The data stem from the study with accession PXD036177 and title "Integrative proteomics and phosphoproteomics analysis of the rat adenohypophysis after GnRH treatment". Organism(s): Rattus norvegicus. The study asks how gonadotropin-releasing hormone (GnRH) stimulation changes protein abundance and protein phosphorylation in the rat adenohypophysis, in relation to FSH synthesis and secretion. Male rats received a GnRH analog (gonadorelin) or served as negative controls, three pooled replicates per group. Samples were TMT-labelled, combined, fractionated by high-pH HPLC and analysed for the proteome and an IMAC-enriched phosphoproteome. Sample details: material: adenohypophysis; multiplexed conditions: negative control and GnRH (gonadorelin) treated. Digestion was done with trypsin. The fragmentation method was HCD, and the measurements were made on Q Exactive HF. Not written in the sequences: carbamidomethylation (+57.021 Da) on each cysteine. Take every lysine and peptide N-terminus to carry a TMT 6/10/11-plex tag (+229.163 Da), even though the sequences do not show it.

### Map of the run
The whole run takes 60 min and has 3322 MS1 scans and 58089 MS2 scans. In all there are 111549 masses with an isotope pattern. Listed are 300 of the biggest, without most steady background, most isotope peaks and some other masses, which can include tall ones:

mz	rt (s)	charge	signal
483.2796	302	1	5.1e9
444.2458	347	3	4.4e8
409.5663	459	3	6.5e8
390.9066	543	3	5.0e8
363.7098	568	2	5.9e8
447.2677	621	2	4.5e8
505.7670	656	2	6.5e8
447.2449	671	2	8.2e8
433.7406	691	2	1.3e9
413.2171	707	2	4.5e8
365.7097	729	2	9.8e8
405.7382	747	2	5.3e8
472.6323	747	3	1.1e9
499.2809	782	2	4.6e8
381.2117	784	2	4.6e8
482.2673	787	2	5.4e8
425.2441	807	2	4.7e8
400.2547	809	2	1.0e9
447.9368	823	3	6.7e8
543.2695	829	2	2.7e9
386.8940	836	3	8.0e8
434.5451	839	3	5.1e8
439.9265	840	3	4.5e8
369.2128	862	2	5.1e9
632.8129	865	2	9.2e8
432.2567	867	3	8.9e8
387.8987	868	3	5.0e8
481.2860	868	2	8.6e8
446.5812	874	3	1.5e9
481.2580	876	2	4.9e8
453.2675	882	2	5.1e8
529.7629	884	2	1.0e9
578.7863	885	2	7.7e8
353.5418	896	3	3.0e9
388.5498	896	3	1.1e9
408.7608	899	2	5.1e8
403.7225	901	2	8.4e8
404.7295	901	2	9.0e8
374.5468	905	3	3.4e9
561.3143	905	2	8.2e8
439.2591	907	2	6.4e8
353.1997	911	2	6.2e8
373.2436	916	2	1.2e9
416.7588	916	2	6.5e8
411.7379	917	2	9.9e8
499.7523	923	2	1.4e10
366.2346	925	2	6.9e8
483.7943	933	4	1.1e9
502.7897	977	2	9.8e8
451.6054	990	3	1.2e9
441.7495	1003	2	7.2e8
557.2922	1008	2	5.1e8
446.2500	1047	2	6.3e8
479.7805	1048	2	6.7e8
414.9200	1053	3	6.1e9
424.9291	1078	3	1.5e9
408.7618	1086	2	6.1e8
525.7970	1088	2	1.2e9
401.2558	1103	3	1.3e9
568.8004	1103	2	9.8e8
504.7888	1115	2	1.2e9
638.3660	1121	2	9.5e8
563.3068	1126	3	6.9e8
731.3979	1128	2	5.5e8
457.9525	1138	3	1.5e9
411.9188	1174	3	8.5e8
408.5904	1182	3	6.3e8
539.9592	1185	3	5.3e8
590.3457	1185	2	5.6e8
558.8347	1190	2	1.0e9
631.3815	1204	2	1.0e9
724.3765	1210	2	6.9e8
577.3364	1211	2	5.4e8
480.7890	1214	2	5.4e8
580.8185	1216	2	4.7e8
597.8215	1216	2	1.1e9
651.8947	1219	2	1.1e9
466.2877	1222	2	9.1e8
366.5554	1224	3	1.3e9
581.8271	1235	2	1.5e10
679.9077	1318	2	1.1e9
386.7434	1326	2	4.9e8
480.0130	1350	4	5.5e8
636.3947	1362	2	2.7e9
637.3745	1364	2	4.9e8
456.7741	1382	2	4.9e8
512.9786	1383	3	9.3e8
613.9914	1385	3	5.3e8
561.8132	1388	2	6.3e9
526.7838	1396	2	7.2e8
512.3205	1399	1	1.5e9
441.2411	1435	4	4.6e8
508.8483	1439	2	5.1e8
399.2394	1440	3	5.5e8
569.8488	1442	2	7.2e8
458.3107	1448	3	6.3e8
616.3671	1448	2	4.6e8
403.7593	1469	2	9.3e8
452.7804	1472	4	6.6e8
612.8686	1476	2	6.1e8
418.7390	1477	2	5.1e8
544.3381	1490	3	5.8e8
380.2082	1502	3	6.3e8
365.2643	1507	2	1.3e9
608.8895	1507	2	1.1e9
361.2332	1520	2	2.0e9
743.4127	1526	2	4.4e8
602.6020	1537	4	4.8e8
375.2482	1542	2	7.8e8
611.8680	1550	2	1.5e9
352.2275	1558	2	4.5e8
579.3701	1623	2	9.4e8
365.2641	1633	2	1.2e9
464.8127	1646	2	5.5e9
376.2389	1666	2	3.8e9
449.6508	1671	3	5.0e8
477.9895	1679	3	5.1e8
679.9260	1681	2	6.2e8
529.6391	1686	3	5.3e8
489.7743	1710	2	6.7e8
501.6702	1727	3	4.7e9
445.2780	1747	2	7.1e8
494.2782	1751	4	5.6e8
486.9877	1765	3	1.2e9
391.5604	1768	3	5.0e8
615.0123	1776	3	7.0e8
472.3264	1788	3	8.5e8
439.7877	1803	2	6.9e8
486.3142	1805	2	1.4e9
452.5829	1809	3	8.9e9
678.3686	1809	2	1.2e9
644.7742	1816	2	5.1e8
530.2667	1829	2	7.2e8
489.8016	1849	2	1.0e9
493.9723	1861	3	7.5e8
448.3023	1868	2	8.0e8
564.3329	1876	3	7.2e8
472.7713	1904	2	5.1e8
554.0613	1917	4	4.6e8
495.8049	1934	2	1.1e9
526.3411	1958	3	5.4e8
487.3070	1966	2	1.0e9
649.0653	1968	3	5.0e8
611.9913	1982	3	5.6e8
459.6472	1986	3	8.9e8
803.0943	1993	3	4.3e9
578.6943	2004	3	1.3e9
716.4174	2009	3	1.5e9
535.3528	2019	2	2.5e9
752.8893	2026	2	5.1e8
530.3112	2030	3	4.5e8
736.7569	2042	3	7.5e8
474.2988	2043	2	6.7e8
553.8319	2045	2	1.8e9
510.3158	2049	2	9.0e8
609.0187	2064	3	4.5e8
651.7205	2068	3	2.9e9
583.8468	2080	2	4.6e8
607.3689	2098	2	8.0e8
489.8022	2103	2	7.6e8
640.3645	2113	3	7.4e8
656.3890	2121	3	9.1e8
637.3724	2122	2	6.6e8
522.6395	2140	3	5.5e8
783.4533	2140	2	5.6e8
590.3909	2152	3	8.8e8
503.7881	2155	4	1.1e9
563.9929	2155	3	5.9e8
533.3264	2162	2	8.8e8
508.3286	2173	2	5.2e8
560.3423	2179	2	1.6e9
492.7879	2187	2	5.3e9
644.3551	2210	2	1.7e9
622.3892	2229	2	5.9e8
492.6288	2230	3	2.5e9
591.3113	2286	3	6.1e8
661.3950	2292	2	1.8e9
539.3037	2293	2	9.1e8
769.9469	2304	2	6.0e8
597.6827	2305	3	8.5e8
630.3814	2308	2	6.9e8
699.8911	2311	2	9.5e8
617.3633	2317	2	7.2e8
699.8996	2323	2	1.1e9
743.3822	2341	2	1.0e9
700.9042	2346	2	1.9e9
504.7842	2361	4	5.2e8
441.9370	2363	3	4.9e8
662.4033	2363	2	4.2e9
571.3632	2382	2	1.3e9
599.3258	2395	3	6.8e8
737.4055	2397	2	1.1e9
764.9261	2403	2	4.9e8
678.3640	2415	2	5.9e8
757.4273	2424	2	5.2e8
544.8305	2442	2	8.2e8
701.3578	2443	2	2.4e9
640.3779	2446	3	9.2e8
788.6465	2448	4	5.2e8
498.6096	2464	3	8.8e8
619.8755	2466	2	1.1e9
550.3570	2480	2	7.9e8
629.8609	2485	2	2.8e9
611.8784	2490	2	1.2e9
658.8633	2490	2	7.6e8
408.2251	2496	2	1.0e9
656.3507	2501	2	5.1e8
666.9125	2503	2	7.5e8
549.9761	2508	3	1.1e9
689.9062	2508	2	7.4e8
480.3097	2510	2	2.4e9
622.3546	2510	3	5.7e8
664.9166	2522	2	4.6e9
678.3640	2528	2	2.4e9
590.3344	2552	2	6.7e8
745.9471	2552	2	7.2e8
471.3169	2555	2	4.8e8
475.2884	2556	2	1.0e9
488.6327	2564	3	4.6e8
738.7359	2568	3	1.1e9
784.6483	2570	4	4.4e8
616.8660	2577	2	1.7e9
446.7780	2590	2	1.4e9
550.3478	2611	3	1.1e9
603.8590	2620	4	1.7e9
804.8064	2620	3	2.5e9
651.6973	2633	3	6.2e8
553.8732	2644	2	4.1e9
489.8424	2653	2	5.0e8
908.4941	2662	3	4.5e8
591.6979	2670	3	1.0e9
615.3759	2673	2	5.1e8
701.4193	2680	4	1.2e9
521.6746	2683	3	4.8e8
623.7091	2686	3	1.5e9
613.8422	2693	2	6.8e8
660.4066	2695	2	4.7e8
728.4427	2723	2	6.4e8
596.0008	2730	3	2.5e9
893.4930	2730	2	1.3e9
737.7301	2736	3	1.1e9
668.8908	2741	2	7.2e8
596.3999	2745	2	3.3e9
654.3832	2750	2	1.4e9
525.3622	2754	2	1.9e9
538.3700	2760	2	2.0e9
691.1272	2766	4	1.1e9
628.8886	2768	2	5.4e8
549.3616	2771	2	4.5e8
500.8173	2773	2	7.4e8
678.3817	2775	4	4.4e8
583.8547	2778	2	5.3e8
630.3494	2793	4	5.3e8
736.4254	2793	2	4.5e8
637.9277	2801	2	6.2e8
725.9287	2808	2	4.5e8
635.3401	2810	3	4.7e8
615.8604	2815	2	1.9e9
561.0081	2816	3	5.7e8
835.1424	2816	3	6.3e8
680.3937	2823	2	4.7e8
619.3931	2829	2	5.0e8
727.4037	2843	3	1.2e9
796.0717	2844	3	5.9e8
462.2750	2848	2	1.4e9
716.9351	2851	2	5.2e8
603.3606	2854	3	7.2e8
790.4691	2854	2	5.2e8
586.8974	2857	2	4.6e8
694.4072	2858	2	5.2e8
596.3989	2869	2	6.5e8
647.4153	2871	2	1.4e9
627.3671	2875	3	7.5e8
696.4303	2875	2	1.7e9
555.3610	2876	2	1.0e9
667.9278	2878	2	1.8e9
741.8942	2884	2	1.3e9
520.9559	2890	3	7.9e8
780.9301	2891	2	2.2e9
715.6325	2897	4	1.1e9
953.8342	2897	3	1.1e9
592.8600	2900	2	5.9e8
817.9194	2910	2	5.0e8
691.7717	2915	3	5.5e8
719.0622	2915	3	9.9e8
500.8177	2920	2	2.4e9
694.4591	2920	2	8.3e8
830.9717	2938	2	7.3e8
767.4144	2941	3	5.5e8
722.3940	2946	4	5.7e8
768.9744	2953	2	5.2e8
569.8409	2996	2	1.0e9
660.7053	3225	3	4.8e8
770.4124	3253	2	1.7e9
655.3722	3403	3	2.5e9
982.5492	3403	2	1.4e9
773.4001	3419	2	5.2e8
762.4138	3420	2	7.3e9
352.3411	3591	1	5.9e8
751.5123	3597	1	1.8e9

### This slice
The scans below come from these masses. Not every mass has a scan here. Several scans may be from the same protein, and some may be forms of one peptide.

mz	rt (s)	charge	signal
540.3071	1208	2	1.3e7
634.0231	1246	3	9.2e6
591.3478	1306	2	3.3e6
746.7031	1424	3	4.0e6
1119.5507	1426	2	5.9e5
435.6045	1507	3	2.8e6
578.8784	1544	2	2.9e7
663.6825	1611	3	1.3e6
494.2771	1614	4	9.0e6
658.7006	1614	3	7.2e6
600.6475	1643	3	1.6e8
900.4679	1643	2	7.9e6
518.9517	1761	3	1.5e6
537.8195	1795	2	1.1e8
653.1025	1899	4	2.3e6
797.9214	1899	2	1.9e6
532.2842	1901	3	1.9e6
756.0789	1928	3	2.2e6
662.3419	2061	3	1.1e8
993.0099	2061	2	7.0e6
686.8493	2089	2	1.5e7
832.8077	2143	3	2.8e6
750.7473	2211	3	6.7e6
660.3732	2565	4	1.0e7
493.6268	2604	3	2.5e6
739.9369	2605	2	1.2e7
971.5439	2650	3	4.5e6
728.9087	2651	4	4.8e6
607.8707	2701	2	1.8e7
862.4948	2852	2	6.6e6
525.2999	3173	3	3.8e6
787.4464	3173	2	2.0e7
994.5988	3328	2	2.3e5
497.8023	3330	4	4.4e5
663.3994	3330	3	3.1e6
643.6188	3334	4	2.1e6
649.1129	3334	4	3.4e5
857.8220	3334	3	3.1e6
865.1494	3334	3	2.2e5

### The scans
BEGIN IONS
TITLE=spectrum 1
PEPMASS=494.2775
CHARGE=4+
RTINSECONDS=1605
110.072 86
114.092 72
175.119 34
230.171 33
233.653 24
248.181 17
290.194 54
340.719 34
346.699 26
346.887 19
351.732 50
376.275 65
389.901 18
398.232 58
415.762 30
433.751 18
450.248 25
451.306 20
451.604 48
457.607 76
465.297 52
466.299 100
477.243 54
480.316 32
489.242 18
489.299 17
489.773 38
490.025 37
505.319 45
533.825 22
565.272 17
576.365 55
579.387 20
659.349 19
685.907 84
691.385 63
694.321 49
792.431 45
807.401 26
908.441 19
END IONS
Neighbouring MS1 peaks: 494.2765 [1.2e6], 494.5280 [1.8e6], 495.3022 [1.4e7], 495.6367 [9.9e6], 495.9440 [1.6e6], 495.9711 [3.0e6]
Rank 1: KN[Deamidated]QVHTLEDFQR
Conf.: 98%
Not ruled out: n/a
Fragment matches: 110.072 = Imm-H | 465.297 = b4++ | 351.732 = b2++ | 694.321 = y5 | 489.773 = prec-H2O++++ | 490.025 = prec-NH3++++ | 175.119 = y1 | 230.171 = cleaved tag | 415.762 = b3++ | 807.401 = y6 | 450.248 = y3 | 533.825 = b5++ | 908.441 = y7 | 389.901 = b6+++ | 565.272 = y4

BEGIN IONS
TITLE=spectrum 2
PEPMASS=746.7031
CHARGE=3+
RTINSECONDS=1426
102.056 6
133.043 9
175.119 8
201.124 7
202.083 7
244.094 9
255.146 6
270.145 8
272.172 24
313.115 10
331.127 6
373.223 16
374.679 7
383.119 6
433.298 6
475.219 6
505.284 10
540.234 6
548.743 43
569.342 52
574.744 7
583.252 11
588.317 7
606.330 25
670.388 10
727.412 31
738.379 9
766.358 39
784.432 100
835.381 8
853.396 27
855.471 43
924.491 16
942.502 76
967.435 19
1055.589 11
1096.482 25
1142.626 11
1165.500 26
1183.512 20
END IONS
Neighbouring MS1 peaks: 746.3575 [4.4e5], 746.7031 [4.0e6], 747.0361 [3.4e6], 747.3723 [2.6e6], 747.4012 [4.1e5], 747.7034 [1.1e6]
Rank 1: TSSTCSNESLSAGGTPVTPR
Conf.: 99%
Not ruled out: n/a
Fragment matches: 784.432 = y8 | 942.502 = y10 | 569.342 = y5 | 855.471 = y9 | 766.358 = b5 | 727.412 = y7 | 853.396 = b6 | 1165.500 = b9-H2O | 1096.482 = b8 | 606.330 = b4 | 272.172 = y2 | 1183.512 = b9 | 967.435 = b7 | 373.223 = y3 | 924.491 = y10-H2O | 1142.626 = y12 | 1055.589 = y11 | 505.284 = b3 | 670.388 = y6 | 313.115 = internal SNE-H2O | 244.094 = internal NE | 133.043 = Imm-C(cam) | 175.119 = y1 | 835.381 = b6-H2O | 202.083 = internal SN | 588.317 = b4-H2O | 201.124 = internal SL | 255.146 = y2-NH3 | 331.127 = internal SNE | 102.056 = Imm-E

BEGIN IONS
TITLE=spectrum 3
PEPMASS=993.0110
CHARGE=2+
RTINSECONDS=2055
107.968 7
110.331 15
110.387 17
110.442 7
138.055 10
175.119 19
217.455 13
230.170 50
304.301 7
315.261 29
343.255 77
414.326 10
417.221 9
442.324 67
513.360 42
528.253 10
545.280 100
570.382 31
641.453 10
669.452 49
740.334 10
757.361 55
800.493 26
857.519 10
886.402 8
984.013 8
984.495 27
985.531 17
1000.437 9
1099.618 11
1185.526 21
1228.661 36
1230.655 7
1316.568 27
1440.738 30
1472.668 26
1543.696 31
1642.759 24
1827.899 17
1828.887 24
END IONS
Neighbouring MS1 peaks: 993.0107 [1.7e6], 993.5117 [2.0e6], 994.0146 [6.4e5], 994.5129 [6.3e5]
Rank 1: LVAGVMGQNEPDQGGQR
Conf.: 99%
Not ruled out: n/a
Fragment matches: 545.280 = y5 | 343.255 = b1 | 442.324 = b2 | 757.361 = y7 | 230.170 = cleaved tag | 669.452 = b5 | 513.360 = b3 | 1228.661 = b10 | 570.382 = b4 | 1543.696 = y15 | 1440.738 = b12 | 315.261 = a1 | 1316.568 = y12 | 984.495 = prec-NH3++ | 800.493 = b6 | 1472.668 = y14 | 1642.759 = y16 | 1185.526 = y11 | 175.119 = y1 | 1099.618 = b9 | 414.326 = a2 | 740.334 = y7-NH3 | 641.453 = a5 | 857.519 = b7 | 528.253 = y5-NH3 | 1000.437 = y9 | 417.221 = y4 | 886.402 = y8 | 984.013 = prec-H2O++

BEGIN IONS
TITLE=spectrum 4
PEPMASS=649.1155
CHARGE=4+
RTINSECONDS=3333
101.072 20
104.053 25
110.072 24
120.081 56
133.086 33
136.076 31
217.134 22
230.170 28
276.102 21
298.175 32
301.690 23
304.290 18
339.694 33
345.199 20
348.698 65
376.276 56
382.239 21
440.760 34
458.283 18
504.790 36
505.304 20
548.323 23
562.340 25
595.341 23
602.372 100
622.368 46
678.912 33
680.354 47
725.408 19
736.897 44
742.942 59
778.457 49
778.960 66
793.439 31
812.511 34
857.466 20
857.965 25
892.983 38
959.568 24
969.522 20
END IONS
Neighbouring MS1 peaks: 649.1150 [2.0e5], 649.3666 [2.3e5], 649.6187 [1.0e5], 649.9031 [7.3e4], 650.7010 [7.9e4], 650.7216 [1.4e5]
Rank 1: DIHTLAQLISAYSLVDPEK, carrying a sodium ion in place of a proton (+21.982 Da) at an undetermined site
Conf.: 90%
Not ruled out: n/a
Fragment matches: 602.372 = y3 | 348.698 = b4++ | 376.276 = y1 | 680.354 = y10++ | 736.897 = y11++ | 892.983 = y14++ | 504.790 = b7++ | 440.760 = b6++ | 339.694 = b4-H2O++ | 298.175 = b3++ | 136.076 = Imm-Y | 793.439 = y12++ | 230.170 = cleaved tag | 857.965 = y13++ 13C | 110.072 = Imm-H | 301.690 = y3++ | 595.341 = b3 | 345.199 = b1 | 857.466 = y13++ | 101.072 = Imm-Q | 458.283 = b2

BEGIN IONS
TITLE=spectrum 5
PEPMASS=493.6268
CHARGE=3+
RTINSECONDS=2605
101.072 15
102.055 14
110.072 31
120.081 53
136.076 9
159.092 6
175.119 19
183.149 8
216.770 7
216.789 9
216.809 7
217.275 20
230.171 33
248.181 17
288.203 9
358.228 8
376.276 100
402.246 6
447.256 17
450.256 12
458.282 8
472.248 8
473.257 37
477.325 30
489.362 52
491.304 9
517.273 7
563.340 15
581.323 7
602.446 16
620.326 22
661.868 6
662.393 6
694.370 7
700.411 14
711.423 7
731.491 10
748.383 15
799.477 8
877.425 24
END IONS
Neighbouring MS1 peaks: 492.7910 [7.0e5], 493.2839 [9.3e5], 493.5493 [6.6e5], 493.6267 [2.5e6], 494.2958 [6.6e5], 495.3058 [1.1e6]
Rank 1: QDFQELIK
Conf.: 99%
Not ruled out: n/a
Fragment matches: 376.276 = y1 | 120.081 = Imm-F | 489.362 = y2 | 473.257 = b2 | 230.171 = cleaved tag | 877.425 = b5 | 620.326 = b3 | 602.446 = y3 | 748.383 = b4 | 101.072 = Imm-Q | 102.055 = Imm-E | 731.491 = y4 | 358.228 = b1

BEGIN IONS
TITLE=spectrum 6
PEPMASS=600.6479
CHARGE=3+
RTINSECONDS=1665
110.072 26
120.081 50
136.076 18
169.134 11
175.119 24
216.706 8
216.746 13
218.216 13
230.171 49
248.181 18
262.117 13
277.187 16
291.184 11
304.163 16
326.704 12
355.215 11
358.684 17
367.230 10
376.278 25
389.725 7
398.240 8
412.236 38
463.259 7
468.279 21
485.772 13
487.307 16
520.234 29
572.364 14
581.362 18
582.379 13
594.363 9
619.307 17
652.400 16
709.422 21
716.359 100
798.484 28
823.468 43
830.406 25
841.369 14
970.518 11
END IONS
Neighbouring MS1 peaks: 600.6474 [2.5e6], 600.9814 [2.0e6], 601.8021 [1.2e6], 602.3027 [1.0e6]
Rank 1: HTLAGNFNPVSEER
Conf.: 99%
Not ruled out: n/a
Fragment matches: 716.359 = y6 | 120.081 = Imm-F | 230.171 = cleaved tag | 823.468 = b6 | 412.236 = b6++ | 520.234 = y4 | 110.072 = Imm-H | 830.406 = y7 | 175.119 = y1 | 709.422 = b5 | 468.279 = b2 | 581.362 = b3 | 619.307 = y5 | 358.684 = y6++ | 304.163 = y2 | 652.400 = b4 | 262.117 = internal NF | 485.772 = b7++ | 326.704 = b4++ | 291.184 = b3++ | 355.215 = b5++ | 367.230 = b1

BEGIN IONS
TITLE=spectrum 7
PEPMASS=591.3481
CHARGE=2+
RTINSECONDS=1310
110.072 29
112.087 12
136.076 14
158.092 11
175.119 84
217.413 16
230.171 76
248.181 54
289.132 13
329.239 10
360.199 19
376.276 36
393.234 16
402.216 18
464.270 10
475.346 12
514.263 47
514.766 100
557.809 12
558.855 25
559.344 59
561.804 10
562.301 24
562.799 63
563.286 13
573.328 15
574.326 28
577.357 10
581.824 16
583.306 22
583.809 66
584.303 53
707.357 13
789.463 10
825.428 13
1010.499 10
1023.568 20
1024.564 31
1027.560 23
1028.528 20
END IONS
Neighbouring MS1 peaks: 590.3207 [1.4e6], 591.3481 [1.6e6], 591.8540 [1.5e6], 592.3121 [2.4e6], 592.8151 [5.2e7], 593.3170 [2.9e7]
Rank 1: YVGEAGK
Conf.: 40%
Not ruled out: other (confidence 60%)
Fragment matches: 230.171 = cleaved tag | 376.276 = y1 | 393.234 = b1 | 136.076 = Imm-Y | 789.463 = y6

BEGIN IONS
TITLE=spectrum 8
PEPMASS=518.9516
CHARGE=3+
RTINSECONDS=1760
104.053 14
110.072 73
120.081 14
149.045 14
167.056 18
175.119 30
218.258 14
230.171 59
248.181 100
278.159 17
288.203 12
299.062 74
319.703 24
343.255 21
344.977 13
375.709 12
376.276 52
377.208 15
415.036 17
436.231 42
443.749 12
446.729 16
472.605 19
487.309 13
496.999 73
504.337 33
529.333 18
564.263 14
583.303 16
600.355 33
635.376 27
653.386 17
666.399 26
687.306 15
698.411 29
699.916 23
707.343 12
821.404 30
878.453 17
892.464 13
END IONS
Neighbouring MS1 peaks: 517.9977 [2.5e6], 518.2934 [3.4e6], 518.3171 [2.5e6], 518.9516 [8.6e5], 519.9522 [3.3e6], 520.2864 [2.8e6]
Rank 1: CSSVTGVMQK
Conf.: 99%
Not ruled out: n/a
Fragment matches: 230.171 = cleaved tag | 376.276 = y1 | 504.337 = y2 | 821.404 = b6 | 635.376 = y3 | 104.053 = Imm-M | 564.263 = b3 | 487.309 = y2-NH3

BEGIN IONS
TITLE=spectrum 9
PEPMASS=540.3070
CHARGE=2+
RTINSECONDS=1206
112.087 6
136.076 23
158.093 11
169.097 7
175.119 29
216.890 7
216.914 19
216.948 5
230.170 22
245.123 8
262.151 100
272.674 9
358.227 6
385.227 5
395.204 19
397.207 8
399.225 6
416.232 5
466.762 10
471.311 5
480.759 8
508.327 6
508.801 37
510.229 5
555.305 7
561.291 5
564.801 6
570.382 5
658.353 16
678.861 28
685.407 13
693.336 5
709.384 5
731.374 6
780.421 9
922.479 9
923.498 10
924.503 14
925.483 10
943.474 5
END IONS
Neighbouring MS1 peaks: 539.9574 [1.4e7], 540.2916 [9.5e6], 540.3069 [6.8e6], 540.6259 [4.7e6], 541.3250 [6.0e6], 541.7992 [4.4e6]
Rank 1: QIVN[Deamidated]GYR
Conf.: 85%
Not ruled out: QLVN[Deamidated]GYR (confidence 10%)
I/L variants: identical fragment masses.
Fragment matches for the leading candidate: 175.119 = y1 | 136.076 = Imm-Y | 230.170 = cleaved tag | 395.204 = y3 | 685.407 = b4 | 158.093 = y1-NH3 | 112.087 = Imm-R-NH3 | 358.227 = b1 | 510.229 = y4 | 570.382 = b3 | 471.311 = b2

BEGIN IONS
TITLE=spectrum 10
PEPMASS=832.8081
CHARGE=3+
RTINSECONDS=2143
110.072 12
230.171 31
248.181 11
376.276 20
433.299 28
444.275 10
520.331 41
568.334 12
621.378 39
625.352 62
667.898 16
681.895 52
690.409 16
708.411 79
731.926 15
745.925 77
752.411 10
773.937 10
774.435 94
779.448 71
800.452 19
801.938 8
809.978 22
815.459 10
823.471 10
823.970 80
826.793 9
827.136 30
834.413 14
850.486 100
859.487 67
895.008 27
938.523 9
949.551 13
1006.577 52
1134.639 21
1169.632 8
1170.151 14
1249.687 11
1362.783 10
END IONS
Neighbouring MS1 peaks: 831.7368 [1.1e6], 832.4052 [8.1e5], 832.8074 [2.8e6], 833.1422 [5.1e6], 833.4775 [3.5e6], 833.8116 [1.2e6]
Rank 1: NKGEFTNLQGVAASTSGK
Conf.: 99%
Not ruled out: n/a
Fragment matches: 850.486 = y7 | 774.435 = b10++ | 823.970 = b11++ | 708.411 = y5 | 745.925 = b9++ | 779.448 = y6 | 859.487 = b12++ | 625.352 = b7++ | 1006.577 = y9 | 681.895 = b8++ | 520.331 = y3 | 621.378 = y4 | 230.171 = cleaved tag | 827.136 = prec-NH3+++ | 433.299 = y2 | 895.008 = b13++ | 1134.639 = y10 | 376.276 = y1 | 949.551 = y8 | 568.334 = b6++ | 1249.687 = b7 | 444.275 = b4++ | 1362.783 = b8 | 815.459 = b11-NH3++ | 938.523 = b14++

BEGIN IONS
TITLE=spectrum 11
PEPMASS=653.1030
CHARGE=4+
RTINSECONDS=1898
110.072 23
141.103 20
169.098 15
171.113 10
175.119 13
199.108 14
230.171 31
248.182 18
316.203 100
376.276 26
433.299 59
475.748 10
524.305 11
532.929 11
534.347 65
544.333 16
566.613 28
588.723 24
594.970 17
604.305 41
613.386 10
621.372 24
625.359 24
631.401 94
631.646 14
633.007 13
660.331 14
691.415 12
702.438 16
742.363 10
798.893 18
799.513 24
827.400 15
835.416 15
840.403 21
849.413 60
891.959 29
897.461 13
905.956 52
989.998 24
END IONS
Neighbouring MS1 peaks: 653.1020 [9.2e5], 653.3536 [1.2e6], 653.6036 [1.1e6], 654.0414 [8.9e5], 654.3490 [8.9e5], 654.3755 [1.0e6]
Rank 1: none found

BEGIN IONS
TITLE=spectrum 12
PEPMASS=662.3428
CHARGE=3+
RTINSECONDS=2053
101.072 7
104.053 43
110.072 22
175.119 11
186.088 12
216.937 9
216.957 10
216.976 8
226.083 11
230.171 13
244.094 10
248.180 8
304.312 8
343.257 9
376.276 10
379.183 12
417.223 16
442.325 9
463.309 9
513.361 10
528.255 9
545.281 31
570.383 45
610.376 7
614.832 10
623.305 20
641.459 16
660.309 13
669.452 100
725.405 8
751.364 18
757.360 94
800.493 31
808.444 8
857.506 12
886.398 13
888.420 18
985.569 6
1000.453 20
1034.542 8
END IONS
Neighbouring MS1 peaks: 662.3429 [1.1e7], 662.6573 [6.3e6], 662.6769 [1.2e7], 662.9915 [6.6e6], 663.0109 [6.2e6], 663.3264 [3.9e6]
The same neutral mass as scan 3, at another charge and at about the same time. The peaks in common include scan 3's b6, b7, y1, y4, y5, y7, y8 and y9.
Rank 1: LVAGVMGQNEPDQGGQR
Conf.: 99%
Not ruled out: n/a
Fragment matches: 669.452 = b5 | 757.360 = y7 | 570.383 = b4 | 104.053 = Imm-M | 800.493 = b6 | 545.281 = y5 | 1000.453 = y9 | 641.459 = a5 | 417.223 = y4 | 886.398 = y8 | 230.171 = cleaved tag | 660.309 = y6 | 857.506 = b7 | 379.183 = y7++ | 186.088 = internal GQ | 175.119 = y1 | 226.083 = internal NE-H2O | 244.094 = internal NE | 513.361 = b3 | 442.325 = b2 | 528.255 = y5-NH3 | 343.257 = b1 | 101.072 = Imm-Q | 985.569 = b8
Probable co-eluting peptide: FMDQHPEM[Oxidation]DFSK (3+, m/z 662.66): 376.276 = y1 | 463.309 = y2 | 610.376 = y3 | 623.305 = b3 | 725.405 = y4 | 751.364 = b4

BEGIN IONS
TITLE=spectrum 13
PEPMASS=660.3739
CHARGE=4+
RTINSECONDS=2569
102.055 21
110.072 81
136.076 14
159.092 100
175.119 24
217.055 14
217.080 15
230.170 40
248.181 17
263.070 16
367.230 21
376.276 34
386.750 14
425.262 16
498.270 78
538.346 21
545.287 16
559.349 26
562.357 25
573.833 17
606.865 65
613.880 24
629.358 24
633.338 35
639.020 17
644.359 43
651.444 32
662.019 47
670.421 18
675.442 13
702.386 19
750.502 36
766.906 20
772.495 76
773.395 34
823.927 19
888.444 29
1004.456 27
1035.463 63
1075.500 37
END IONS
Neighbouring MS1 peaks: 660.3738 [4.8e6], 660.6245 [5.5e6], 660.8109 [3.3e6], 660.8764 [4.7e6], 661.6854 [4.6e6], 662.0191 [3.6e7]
Rank 1: M[Oxidation]KPISDQEENELVILHLR
Conf.: 99%
Not ruled out: n/a
Fragment matches: 110.072 = Imm-H | 230.170 = cleaved tag | 750.502 = y6 | 888.444 = b11++ | 175.119 = y1 | 102.055 = Imm-E | 538.346 = y4 | 766.906 = b9++ | 702.386 = b8++ | 823.927 = b10++ | 573.833 = b6++ | 425.262 = y3

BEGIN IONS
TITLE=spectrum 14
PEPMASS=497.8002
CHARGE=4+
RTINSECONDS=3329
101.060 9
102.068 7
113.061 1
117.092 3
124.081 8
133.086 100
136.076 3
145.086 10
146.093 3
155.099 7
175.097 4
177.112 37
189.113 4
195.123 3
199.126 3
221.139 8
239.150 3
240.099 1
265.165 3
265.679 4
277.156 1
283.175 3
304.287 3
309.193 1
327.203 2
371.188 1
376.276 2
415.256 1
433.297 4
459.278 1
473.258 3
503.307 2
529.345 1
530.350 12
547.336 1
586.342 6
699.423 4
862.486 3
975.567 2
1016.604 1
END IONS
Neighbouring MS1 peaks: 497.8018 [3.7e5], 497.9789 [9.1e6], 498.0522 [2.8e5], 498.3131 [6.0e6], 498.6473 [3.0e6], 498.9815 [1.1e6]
Rank 1: DQLIYLLEQLPGK
Conf.: 99%
Not ruled out: n/a
Fragment matches: 530.350 = y3 | 586.342 = b3 | 699.423 = b4 | 265.679 = y3++ | 433.297 = y2 | 136.076 = Imm-Y | 862.486 = b5 | 473.258 = b2 | 376.276 = y1 | 975.567 = b6

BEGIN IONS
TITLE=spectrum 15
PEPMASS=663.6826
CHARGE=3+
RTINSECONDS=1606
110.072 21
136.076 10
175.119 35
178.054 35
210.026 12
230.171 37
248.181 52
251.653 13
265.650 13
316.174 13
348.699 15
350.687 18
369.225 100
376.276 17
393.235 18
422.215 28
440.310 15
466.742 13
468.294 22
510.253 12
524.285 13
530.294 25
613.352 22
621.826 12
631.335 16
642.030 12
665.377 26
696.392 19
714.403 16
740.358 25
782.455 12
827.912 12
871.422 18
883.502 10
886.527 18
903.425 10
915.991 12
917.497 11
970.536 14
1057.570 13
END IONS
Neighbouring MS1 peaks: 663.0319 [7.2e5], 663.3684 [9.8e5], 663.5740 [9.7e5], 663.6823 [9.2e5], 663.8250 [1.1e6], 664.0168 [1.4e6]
Rank 1: PGSAATM[Oxidation]ASSTSNIVPPR
Conf.: 99%
Not ruled out: n/a
Fragment matches: 369.225 = y3 | 230.171 = cleaved tag | 175.119 = y1 | 468.294 = y4 | 613.352 = b5 | 696.392 = b6-H2O | 714.403 = b6 | 970.536 = y9 | 1057.570 = y10 | 782.455 = y7 | 883.502 = y8

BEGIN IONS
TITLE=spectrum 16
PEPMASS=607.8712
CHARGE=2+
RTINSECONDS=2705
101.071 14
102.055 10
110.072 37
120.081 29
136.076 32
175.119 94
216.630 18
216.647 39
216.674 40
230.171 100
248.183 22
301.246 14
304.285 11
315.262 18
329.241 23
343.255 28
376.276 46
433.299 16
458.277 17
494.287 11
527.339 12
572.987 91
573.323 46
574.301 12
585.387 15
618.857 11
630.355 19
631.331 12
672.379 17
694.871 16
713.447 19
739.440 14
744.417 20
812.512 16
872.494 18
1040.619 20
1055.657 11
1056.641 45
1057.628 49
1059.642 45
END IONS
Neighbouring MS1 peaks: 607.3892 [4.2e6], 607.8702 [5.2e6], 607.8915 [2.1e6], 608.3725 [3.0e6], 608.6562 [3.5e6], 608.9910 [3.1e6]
Rank 1: IIEQVLDR
Conf.: 98%
Not ruled out: n/a
Fragment matches: 230.171 = cleaved tag | 175.119 = y1 | 343.255 = b1 | 1040.619 = b7 | 630.355 = y5 | 713.447 = b4 | 872.494 = y7 | 315.262 = a1 | 812.512 = b5 | 585.387 = b3 | 101.071 = Imm-Q | 102.055 = Imm-E

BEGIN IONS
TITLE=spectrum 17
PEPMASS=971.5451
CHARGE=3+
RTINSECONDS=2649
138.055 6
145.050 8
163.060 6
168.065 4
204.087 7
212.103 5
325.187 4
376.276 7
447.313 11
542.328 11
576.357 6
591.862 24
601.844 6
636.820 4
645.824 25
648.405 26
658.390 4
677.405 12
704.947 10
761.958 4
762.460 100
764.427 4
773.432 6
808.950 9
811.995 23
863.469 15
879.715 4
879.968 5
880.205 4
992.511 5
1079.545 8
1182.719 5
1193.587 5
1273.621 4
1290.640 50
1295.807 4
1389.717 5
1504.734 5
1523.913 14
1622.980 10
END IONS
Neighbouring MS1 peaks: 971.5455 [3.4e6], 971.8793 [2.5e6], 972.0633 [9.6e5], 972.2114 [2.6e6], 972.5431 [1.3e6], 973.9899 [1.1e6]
Rank 1: RLVGQGATAVLLDVPNSEGETEAK
Conf.: 99%
Not ruled out: n/a
Fragment matches: 762.460 = b13++ | 1290.640 = y10 | 648.405 = b11++ | 645.824 = y10++ | 591.862 = b10++ | 811.995 = b14++ | 863.469 = y6 | 1523.913 = b13 | 677.405 = y4 | 542.328 = b9++ | 447.313 = y2 | 1622.980 = b14 | 704.947 = b12++ | 1079.545 = y8 | 376.276 = y1 | 576.357 = y3 | 992.511 = y7 | 1504.734 = y12 | 1389.717 = y11 | 1182.719 = b10 | 212.103 = internal PN | 1193.587 = y9 | 636.820 = y10-H2O++ | 1273.621 = y10-NH3 | 1295.807 = b11

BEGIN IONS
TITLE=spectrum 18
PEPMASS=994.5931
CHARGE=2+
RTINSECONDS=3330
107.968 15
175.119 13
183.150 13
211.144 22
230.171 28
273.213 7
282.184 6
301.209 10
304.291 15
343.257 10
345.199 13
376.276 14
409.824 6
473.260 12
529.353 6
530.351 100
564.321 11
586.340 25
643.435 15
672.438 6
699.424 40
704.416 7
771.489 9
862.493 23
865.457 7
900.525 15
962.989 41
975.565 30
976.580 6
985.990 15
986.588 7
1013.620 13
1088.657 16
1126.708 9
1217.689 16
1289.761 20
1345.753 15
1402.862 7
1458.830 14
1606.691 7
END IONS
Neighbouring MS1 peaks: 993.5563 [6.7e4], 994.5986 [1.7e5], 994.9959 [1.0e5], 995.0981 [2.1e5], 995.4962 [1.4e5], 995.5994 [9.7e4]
The same neutral mass as scan 14, at another charge and at about the same time. The peaks in common include scan 14's b2, b3, b4, b5, b6, y1 and y3.
Rank 1: DQLIYLLEQLPGK
Conf.: 99%
Not ruled out: n/a
Fragment matches: 530.351 = y3 | 699.424 = b4 | 975.565 = b6 | 230.171 = cleaved tag | 586.340 = b3 | 862.493 = b5 | 211.144 = internal LP | 1289.761 = y9 | 1088.657 = b7 | 1217.689 = b8 | 643.435 = y4 | 1345.753 = b9 | 900.525 = y6 | 1458.830 = b10 | 376.276 = y1 | 345.199 = b1 | 183.150 = internal LP-CO | 1013.620 = y7 | 473.260 = b2 | 771.489 = y5 | 1126.708 = y8 | 1402.862 = y10

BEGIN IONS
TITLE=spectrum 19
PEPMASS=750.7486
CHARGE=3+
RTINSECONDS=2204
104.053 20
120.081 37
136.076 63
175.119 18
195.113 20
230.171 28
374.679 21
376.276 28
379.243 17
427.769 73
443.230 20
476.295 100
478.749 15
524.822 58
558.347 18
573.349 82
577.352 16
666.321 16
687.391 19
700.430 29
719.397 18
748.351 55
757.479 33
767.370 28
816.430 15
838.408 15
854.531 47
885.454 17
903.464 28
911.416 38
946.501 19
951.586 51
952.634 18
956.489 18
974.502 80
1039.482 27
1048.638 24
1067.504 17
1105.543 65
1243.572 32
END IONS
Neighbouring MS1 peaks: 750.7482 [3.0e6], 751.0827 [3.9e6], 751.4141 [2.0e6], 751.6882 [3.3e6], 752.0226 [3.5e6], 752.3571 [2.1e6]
Rank 1: TNIEESAMPPPPPQGVK
Conf.: 99%
Not ruled out: n/a
Fragment matches: 476.295 = y7++ | 573.349 = y9++ | 974.502 = b7 | 427.769 = y6++ | 1105.543 = b8 | 524.822 = y8++ | 951.586 = y7 | 854.531 = y6 | 757.479 = y5 | 230.171 = cleaved tag | 376.276 = y1 | 903.464 = b6 | 1048.638 = y8 | 104.053 = Imm-M | 195.113 = internal PP | 687.391 = b4 | 946.501 = a7 | 956.489 = b7-H2O | 558.347 = b3 | 379.243 = y5++ | 885.454 = b6-H2O | 816.430 = b5
Probable co-eluting peptide: M[Oxidation]AGNEYVGFSNATFQSER (3+, m/z 751.69): 175.119 = y1 | 666.321 = y5 | 748.351 = b5 | 767.370 = y6 | 838.408 = y7 | 911.416 = b6 | 1039.482 = y9 | 1067.504 = b8 | 1243.572 = y11

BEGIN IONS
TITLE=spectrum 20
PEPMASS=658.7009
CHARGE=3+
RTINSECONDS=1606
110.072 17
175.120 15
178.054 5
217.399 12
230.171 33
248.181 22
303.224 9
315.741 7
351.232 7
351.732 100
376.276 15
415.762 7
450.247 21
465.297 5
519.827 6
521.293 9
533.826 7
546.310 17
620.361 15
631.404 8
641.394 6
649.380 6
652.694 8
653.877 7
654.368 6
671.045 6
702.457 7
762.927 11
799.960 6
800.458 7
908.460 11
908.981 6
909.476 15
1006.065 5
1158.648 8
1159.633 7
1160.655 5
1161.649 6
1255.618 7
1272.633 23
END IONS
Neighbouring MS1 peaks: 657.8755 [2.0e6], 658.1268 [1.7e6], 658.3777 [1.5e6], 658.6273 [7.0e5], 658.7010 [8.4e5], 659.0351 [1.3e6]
Same neutral mass as scan 1, at another charge and at about the same time. The peaks in common include scan 1's b2++, b3++, b4++, b5++, y1 and y3.
Rank 1: KN[Deamidated]QVHTLEDFQR
Conf.: 99%
Not ruled out: n/a
Fragment matches: 351.732 = b2++ | 230.171 = cleaved tag | 1272.633 = y10 | 450.247 = y3 | 110.072 = Imm-H | 175.120 = y1 | 762.927 = b9++ | 652.694 = prec-H2O+++ | 415.762 = b3++ | 1255.618 = y10-NH3 | 533.826 = b5++ | 702.457 = b2 | 465.297 = b4++

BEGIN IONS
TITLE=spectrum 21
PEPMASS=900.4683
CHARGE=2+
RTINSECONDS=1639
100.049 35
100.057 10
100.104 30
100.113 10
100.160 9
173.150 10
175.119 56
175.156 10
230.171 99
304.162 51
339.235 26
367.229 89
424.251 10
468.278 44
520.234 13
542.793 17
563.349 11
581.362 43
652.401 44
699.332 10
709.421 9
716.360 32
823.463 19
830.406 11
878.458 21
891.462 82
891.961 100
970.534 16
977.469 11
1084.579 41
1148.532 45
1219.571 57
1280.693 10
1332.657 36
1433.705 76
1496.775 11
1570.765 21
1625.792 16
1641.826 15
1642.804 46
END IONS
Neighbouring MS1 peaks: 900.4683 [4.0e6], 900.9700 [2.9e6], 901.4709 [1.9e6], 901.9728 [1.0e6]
The same neutral mass as scan 6, in a different charge state and at about the same time. Shared peaks include scan 6's b4, b5, b6, y1, y2, y4, y6 and y7.
Rank 1: HTLAGNFNPVSEER
Conf.: 99%
Not ruled out: n/a
Fragment matches: 891.961 = prec-NH3++ | 230.171 = cleaved tag | 367.229 = b1 | 891.462 = prec-H2O++ | 1433.705 = y13 | 1219.571 = y11 | 175.119 = y1 | 304.162 = y2 | 1148.532 = y10 | 468.278 = b2 | 652.401 = b4 | 581.362 = b3 | 1084.579 = b8 | 1332.657 = y12 | 716.360 = y6 | 339.235 = a1 | 823.463 = b6 | 542.793 = b8++ | 970.534 = b7 | 520.234 = y4 | 563.349 = b3-H2O | 977.469 = y8 | 830.406 = y7 | 1496.775 = b12 | 699.332 = y6-NH3 | 1280.693 = b10 | 709.421 = b5

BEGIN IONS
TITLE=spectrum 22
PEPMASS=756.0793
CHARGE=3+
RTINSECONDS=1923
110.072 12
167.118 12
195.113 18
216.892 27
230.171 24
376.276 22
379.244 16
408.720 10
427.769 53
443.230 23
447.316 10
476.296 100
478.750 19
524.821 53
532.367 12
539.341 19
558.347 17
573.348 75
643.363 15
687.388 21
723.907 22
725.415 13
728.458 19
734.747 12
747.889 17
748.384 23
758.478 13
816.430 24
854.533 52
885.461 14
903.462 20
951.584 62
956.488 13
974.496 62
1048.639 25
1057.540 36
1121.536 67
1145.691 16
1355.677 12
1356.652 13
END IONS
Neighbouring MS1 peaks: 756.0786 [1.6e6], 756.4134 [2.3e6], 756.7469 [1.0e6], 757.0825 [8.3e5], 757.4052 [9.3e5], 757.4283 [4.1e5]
Against scan 19, the neutral mass is about 15.99 Da heavier. Recurring here: scan 19's y5++, y6, y6++, y7, y7++, y8, y8++ and y9++. Shifted by that mass: scan 19's b8 to 1121.536.
Rank 1: TNIEESAM[Oxidation]PPPPPQGVK
Conf.: 99%
Not ruled out: n/a
Fragment matches: 476.296 = y7++ | 573.348 = y9++ | 1121.536 = b8 | 951.584 = y7 | 974.496 = b7 | 427.769 = y6++ | 524.821 = y8++ | 854.533 = y6 | 1057.540 = b8-CH4SO | 1048.639 = y8 | 816.430 = b5 | 230.171 = cleaved tag | 376.276 = y1 | 687.388 = b4 | 903.462 = b6 | 195.113 = internal PP | 558.347 = b3 | 379.244 = y5++ | 1145.691 = y9 | 885.461 = b6-H2O | 956.488 = b7-H2O | 734.747 = prec-CH4SO+++ | 167.118 = internal PP-CO | 532.367 = y3

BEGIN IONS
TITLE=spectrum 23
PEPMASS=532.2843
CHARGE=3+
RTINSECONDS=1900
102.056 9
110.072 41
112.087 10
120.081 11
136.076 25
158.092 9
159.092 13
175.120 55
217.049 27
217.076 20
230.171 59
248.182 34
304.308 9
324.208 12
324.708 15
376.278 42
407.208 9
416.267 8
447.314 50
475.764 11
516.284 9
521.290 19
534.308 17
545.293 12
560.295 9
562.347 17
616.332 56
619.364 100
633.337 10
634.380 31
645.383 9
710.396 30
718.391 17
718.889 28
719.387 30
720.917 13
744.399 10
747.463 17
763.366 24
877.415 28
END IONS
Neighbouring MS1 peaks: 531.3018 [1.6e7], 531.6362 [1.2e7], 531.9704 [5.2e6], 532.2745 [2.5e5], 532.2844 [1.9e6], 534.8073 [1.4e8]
Rank 1: EWAM[Oxidation]NVGDAK
Conf.: 99%
Not ruled out: n/a
Fragment matches: 619.364 = y4 | 230.171 = cleaved tag | 616.332 = b3 | 447.314 = y2 | 376.278 = y1 | 877.415 = b5 | 763.366 = b4 | 562.347 = y3 | 159.092 = Imm-W | 545.293 = b2 | 102.056 = Imm-E

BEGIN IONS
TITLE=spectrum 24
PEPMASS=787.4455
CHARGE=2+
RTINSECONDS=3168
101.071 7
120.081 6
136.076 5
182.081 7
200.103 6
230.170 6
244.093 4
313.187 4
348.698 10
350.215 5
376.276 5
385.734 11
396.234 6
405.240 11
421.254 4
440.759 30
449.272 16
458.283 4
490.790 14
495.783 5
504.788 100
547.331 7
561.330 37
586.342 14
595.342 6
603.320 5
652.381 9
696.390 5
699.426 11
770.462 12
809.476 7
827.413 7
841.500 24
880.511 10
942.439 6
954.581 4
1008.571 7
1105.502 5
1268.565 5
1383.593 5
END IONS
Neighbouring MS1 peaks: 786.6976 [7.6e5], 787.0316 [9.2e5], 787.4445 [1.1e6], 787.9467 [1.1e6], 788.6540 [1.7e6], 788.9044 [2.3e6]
Against scan 4, this peptide measures about 1019.56 Da lighter. Shared peaks include scan 4's b2, b3, b6++ and b7++.
Rank 1: DIHTLAQLISAY
Conf.: 99%
Not ruled out: n/a
Fragment matches: 504.788 = b7++ | 561.330 = b8++ | 440.759 = b6++ | 880.511 = b6 | 652.381 = b10-H2O++ | 809.476 = b5 | 1008.571 = b7 | 182.081 = y1 | 101.071 = Imm-Q | 200.103 = internal AQ | 595.342 = b3 | 230.170 = cleaved tag | 136.076 = Imm-Y | 696.390 = b4 | 495.783 = b7-H2O++ | 458.283 = b2 | 313.187 = internal LAQ

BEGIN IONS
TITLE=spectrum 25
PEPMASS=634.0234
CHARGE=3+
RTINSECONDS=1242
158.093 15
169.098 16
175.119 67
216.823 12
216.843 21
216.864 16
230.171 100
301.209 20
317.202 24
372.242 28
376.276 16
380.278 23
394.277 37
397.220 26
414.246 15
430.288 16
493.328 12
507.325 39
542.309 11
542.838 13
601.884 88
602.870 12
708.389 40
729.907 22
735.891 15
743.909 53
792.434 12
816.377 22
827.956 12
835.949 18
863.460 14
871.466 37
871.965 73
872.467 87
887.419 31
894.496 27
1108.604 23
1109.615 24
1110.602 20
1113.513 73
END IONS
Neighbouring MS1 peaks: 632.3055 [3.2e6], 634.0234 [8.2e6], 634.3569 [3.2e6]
Rank 1: SLKPEAGGCGAPAAR
Conf.: 99%
Not ruled out: n/a
Fragment matches: 230.171 = cleaved tag | 1113.513 = y12 | 175.119 = y1 | 743.909 = b11++ | 708.389 = b10++ | 507.325 = b5++ | 394.277 = b3++ | 887.419 = y10 | 397.220 = y4-NH3 | 317.202 = b1 | 816.377 = y9 | 169.098 = internal AP | 430.288 = b2 | 414.246 = y4 | 735.891 = y13++ | 158.093 = y1-NH3 | 542.838 = b6++ | 792.434 = b12++ | 827.956 = b13++ | 542.309 = y6

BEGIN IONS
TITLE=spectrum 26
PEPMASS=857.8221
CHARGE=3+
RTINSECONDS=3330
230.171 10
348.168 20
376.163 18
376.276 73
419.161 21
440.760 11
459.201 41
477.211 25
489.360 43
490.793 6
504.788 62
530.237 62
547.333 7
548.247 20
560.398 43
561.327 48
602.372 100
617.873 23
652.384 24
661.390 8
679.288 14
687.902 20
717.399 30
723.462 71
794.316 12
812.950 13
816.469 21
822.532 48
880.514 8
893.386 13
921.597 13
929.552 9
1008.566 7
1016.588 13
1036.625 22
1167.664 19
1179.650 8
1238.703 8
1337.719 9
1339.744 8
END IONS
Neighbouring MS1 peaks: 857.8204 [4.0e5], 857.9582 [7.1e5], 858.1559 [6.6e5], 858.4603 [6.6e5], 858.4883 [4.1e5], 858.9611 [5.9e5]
Relative to scan 4, this peptide measures about 21.99 Da lighter. Shared peaks include scan 4's b6++, b7++, y1 and y3.
Rank 1: DIHTLAQLISAYSLVDPEK
Conf.: 99%
Not ruled out: n/a
Fragment matches: 602.372 = y3 | 376.276 = y1 | 504.788 = b7++ | 561.327 = b8++ | 717.399 = y4 | 652.384 = b10-H2O++ | 617.873 = b9++ | 816.469 = y5 | 687.902 = b11-H2O++ | 812.950 = b13-H2O++ | 1016.588 = y7 | 440.760 = b6++ | 230.171 = cleaved tag | 1337.719 = y10 | 929.552 = y6 | 1179.650 = y8 | 661.390 = b10++ | 880.514 = b6 | 1008.566 = b7

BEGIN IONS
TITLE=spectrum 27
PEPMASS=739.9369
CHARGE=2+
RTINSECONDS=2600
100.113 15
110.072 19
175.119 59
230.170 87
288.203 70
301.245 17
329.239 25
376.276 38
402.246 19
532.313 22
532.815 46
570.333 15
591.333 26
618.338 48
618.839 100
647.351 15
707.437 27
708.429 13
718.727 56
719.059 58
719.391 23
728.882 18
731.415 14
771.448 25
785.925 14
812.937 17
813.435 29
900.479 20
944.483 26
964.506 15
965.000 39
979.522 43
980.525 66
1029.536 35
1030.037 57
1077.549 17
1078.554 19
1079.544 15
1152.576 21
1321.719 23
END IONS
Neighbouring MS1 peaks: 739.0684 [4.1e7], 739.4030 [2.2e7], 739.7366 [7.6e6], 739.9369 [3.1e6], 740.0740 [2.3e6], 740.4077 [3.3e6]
Rank 1: QDFQELIK
Conf.: 60%
Not ruled out: other (confidence 40%)
Fragment matches: 230.170 = cleaved tag | 376.276 = y1 | 731.415 = prec-NH3++

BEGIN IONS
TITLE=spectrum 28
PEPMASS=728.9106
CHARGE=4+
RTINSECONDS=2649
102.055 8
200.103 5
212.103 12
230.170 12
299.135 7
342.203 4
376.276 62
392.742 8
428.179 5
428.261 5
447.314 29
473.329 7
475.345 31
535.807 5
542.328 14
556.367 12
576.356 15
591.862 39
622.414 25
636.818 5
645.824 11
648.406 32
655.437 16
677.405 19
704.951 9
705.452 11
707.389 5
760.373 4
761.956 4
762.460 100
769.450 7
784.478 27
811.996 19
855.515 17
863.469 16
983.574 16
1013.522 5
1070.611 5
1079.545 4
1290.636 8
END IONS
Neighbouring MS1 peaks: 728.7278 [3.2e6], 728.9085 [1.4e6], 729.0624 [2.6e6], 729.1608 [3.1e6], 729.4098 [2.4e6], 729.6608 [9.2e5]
Same neutral mass as scan 17, at another charge and at about the same time. Shared peaks include scan 17's y1, y2, y3, y4, y6, y8, y10 and y10++.
Rank 1: RLVGQGATAVLLDVPNSEGETEAK
Conf.: 99%
Not ruled out: n/a
Fragment matches: 762.460 = b13++ | 376.276 = y1 | 591.862 = b10++ | 648.406 = b11++ | 447.314 = y2 | 677.405 = y4 | 811.996 = b14++ | 863.469 = y6 | 576.356 = y3 | 542.328 = b9++ | 212.103 = internal PN | 230.170 = cleaved tag | 705.452 = b12++ 13C | 645.824 = y10++ | 704.951 = b12++ | 1290.636 = y10 | 102.055 = Imm-E | 299.135 = internal PNS | 636.818 = y10-H2O++ | 428.179 = internal PNSE | 342.203 = internal LLD | 1079.545 = y8

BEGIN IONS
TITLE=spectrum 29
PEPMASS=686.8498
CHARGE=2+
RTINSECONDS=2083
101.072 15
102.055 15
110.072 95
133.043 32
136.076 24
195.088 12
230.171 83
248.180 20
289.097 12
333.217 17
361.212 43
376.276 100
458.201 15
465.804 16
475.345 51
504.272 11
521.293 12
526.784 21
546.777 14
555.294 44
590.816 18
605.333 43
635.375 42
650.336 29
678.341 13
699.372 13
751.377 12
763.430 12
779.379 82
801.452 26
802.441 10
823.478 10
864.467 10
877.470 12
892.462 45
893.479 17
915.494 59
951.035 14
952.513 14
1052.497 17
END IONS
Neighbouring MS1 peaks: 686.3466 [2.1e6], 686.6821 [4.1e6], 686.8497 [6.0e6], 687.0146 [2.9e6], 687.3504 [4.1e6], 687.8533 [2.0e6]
Rank 1: not identified
Some peaks fit a peptide that may have been co-isolated: GSFEELCQNQCVK (3+, m/z 686.35): 376.276 = y1 | 475.345 = y2 | 521.293 = b3 | 635.375 = y3 | 650.336 = b4 | 763.430 = y4 | 779.379 = b5 | 892.462 = b6 | 1052.497 = b7

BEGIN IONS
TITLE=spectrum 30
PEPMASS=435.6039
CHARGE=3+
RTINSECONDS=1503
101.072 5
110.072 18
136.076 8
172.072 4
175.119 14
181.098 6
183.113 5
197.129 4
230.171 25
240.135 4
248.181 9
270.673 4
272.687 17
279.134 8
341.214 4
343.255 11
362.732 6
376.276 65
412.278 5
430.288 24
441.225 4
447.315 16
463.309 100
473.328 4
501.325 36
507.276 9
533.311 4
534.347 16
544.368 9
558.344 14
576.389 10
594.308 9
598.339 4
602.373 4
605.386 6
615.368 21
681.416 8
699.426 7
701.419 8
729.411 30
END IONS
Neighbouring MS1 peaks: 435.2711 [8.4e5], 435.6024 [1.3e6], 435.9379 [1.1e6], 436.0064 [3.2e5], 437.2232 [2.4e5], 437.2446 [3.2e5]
Rank 1: ISQGNISK
Conf.: 99%
Not ruled out: n/a
Fragment matches: 463.309 = y2 | 376.276 = y1 | 729.411 = b5 | 230.171 = cleaved tag | 430.288 = b2 | 615.368 = b4 | 558.344 = b3 | 343.255 = b1 | 576.389 = y3 | 701.419 = a5 | 101.072 = Imm-Q | 412.278 = b2-H2O | 598.339 = b4-NH3 | 172.072 = internal GN

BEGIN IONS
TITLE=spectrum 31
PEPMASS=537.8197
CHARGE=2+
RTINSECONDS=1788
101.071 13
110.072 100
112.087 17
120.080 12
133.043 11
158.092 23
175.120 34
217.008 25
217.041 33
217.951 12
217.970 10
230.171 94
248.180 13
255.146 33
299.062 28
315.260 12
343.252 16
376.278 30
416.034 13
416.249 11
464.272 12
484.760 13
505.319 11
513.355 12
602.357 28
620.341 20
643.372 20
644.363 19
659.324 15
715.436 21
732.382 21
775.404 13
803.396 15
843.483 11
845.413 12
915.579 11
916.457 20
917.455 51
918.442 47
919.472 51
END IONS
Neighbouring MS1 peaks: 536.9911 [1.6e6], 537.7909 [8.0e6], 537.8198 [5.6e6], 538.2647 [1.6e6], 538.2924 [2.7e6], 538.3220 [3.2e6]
Rank 1: IMQLQGR
Conf.: 95%
Not ruled out: n/a
Fragment matches: 230.171 = cleaved tag | 175.120 = y1 | 602.357 = b3 | 158.092 = y1-NH3 | 732.382 = y6 | 715.436 = b4 | 112.087 = Imm-R-NH3 | 343.252 = b1 | 101.071 = Imm-Q | 315.260 = a1 | 843.483 = b5

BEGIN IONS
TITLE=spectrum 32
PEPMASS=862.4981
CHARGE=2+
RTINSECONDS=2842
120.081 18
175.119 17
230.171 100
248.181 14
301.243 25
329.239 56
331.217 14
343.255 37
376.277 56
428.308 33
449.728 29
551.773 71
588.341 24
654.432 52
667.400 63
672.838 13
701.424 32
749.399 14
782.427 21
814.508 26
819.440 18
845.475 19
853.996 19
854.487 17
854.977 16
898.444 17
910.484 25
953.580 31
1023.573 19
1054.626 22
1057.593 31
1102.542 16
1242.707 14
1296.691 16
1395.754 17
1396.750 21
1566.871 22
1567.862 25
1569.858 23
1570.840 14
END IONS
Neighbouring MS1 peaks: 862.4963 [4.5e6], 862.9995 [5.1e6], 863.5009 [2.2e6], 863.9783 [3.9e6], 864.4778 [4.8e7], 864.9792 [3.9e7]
Rank 1: VVCLIQN[Deamidated]GSFK
Conf.: 99%
Not ruled out: n/a
Fragment matches: 230.171 = cleaved tag | 667.400 = y4 | 376.277 = y1 | 329.239 = b1 | 428.308 = b2 | 701.424 = b4 | 1057.593 = b7 | 814.508 = b5 | 910.484 = y6 | 301.243 = a1 | 588.341 = b3 | 782.427 = y5 | 1396.750 = y10 13C | 1023.573 = y7 | 120.081 = Imm-F | 1395.754 = y10 | 1296.691 = y9

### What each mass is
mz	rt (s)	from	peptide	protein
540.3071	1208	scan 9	QIVN[Deamidated]GYR	Ctsl
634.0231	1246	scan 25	SLKPEAGGCGAPAAR	Tbc1d4
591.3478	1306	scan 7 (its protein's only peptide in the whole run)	YVGEAGK (only a guess)	Tanc2, if the peptide is right (rests on one peptide)
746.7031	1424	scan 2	TSSTCSNESLSAGGTPVTPR	Tbc1d4
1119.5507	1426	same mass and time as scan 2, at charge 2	TSSTCSNESLSAGGTPVTPR	Tbc1d4
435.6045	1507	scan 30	ISQGNISK	Srp72
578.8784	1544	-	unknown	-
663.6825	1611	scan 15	PGSAATM[Oxidation]ASSTSNIVPPR	Srp72
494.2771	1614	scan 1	KN[Deamidated]QVHTLEDFQR	Hsd17b10
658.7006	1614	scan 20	KN[Deamidated]QVHTLEDFQR	Hsd17b10
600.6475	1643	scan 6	HTLAGNFNPVSEER	M6pr
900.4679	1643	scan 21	HTLAGNFNPVSEER	M6pr
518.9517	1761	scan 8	CSSVTGVMQK	Tbc1d4
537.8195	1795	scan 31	IMQLQGR	Srp72
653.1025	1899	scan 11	unknown	-
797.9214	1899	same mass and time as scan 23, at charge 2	EWAM[Oxidation]NVGDAK	Comt
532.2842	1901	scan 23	EWAM[Oxidation]NVGDAK	Comt
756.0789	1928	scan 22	TNIEESAM[Oxidation]PPPPPQGVK	Rad21
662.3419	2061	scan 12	LVAGVMGQNEPDQGGQR	Hsd17b10
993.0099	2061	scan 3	LVAGVMGQNEPDQGGQR	Hsd17b10
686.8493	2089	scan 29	unknown	-
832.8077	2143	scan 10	NKGEFTNLQGVAASTSGK	Trim2
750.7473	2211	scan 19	TNIEESAMPPPPPQGVK	Rad21
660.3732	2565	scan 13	M[Oxidation]KPISDQEENELVILHLR	Tbc1d4
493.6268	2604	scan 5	QDFQELIK	Vps33b
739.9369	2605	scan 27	QDFQELIK (uncertain)	Vps33b, if the peptide is right
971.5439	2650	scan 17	RLVGQGATAVLLDVPNSEGETEAK	Hsd17b10
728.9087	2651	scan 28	RLVGQGATAVLLDVPNSEGETEAK	Hsd17b10
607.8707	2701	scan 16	IIEQVLDR	Vps33b
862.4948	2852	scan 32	VVCLIQN[Deamidated]GSFK	Srp72
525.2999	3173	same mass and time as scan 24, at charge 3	DIHTLAQLISAY	Srp72
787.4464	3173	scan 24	DIHTLAQLISAY	Srp72
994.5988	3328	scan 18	DQLIYLLEQLPGK	Vps33b
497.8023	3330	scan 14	DQLIYLLEQLPGK	Vps33b
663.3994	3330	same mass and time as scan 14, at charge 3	DQLIYLLEQLPGK	Vps33b
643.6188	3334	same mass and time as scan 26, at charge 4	DIHTLAQLISAYSLVDPEK	Srp72
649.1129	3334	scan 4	DIHTLAQLISAYSLVDPEK + a sodium ion in place of a proton (+21.982 Da) (site open)	Srp72
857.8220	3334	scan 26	DIHTLAQLISAYSLVDPEK	Srp72
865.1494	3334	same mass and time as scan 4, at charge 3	DIHTLAQLISAYSLVDPEK with a sodium ion in place of a proton (+21.982 Da) (unlocalised)	Srp72

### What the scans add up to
- Scans 1, 3, 12, 17, 20 and 28: 3 peptides of 3-hydroxyacyl-CoA dehydrogenase type-2 (Hsd17b10, O70351). These scans cover residues 29-52, 105-116 and 131-147 of its 261 residues.
- Scans 2, 8, 13 and 25: 4 peptides of TBC1 domain family member 4 (Tbc1d4, D3ZGN0). These scans cover residues 66-80, 324-333, 511-528 and 758-777 of its 1308 residues.
- Scans 4, 15, 24, 26, 30, 31 and 32: 6 peptides of Signal recognition particle subunit SRP72 (Srp72, A0A8I5ZUX3). These scans cover residues 52-62, 266-272, 415-422, 511-529 and 659-676 of its 702 residues.
- Scans 5, 14, 16 and 18: 3 peptides of Vacuolar protein sorting-associated protein 33B (Vps33b, Q63616). These scans cover residues 24-36, 358-365 and 524-531 of its 617 residues. Scan 27 may belong here too.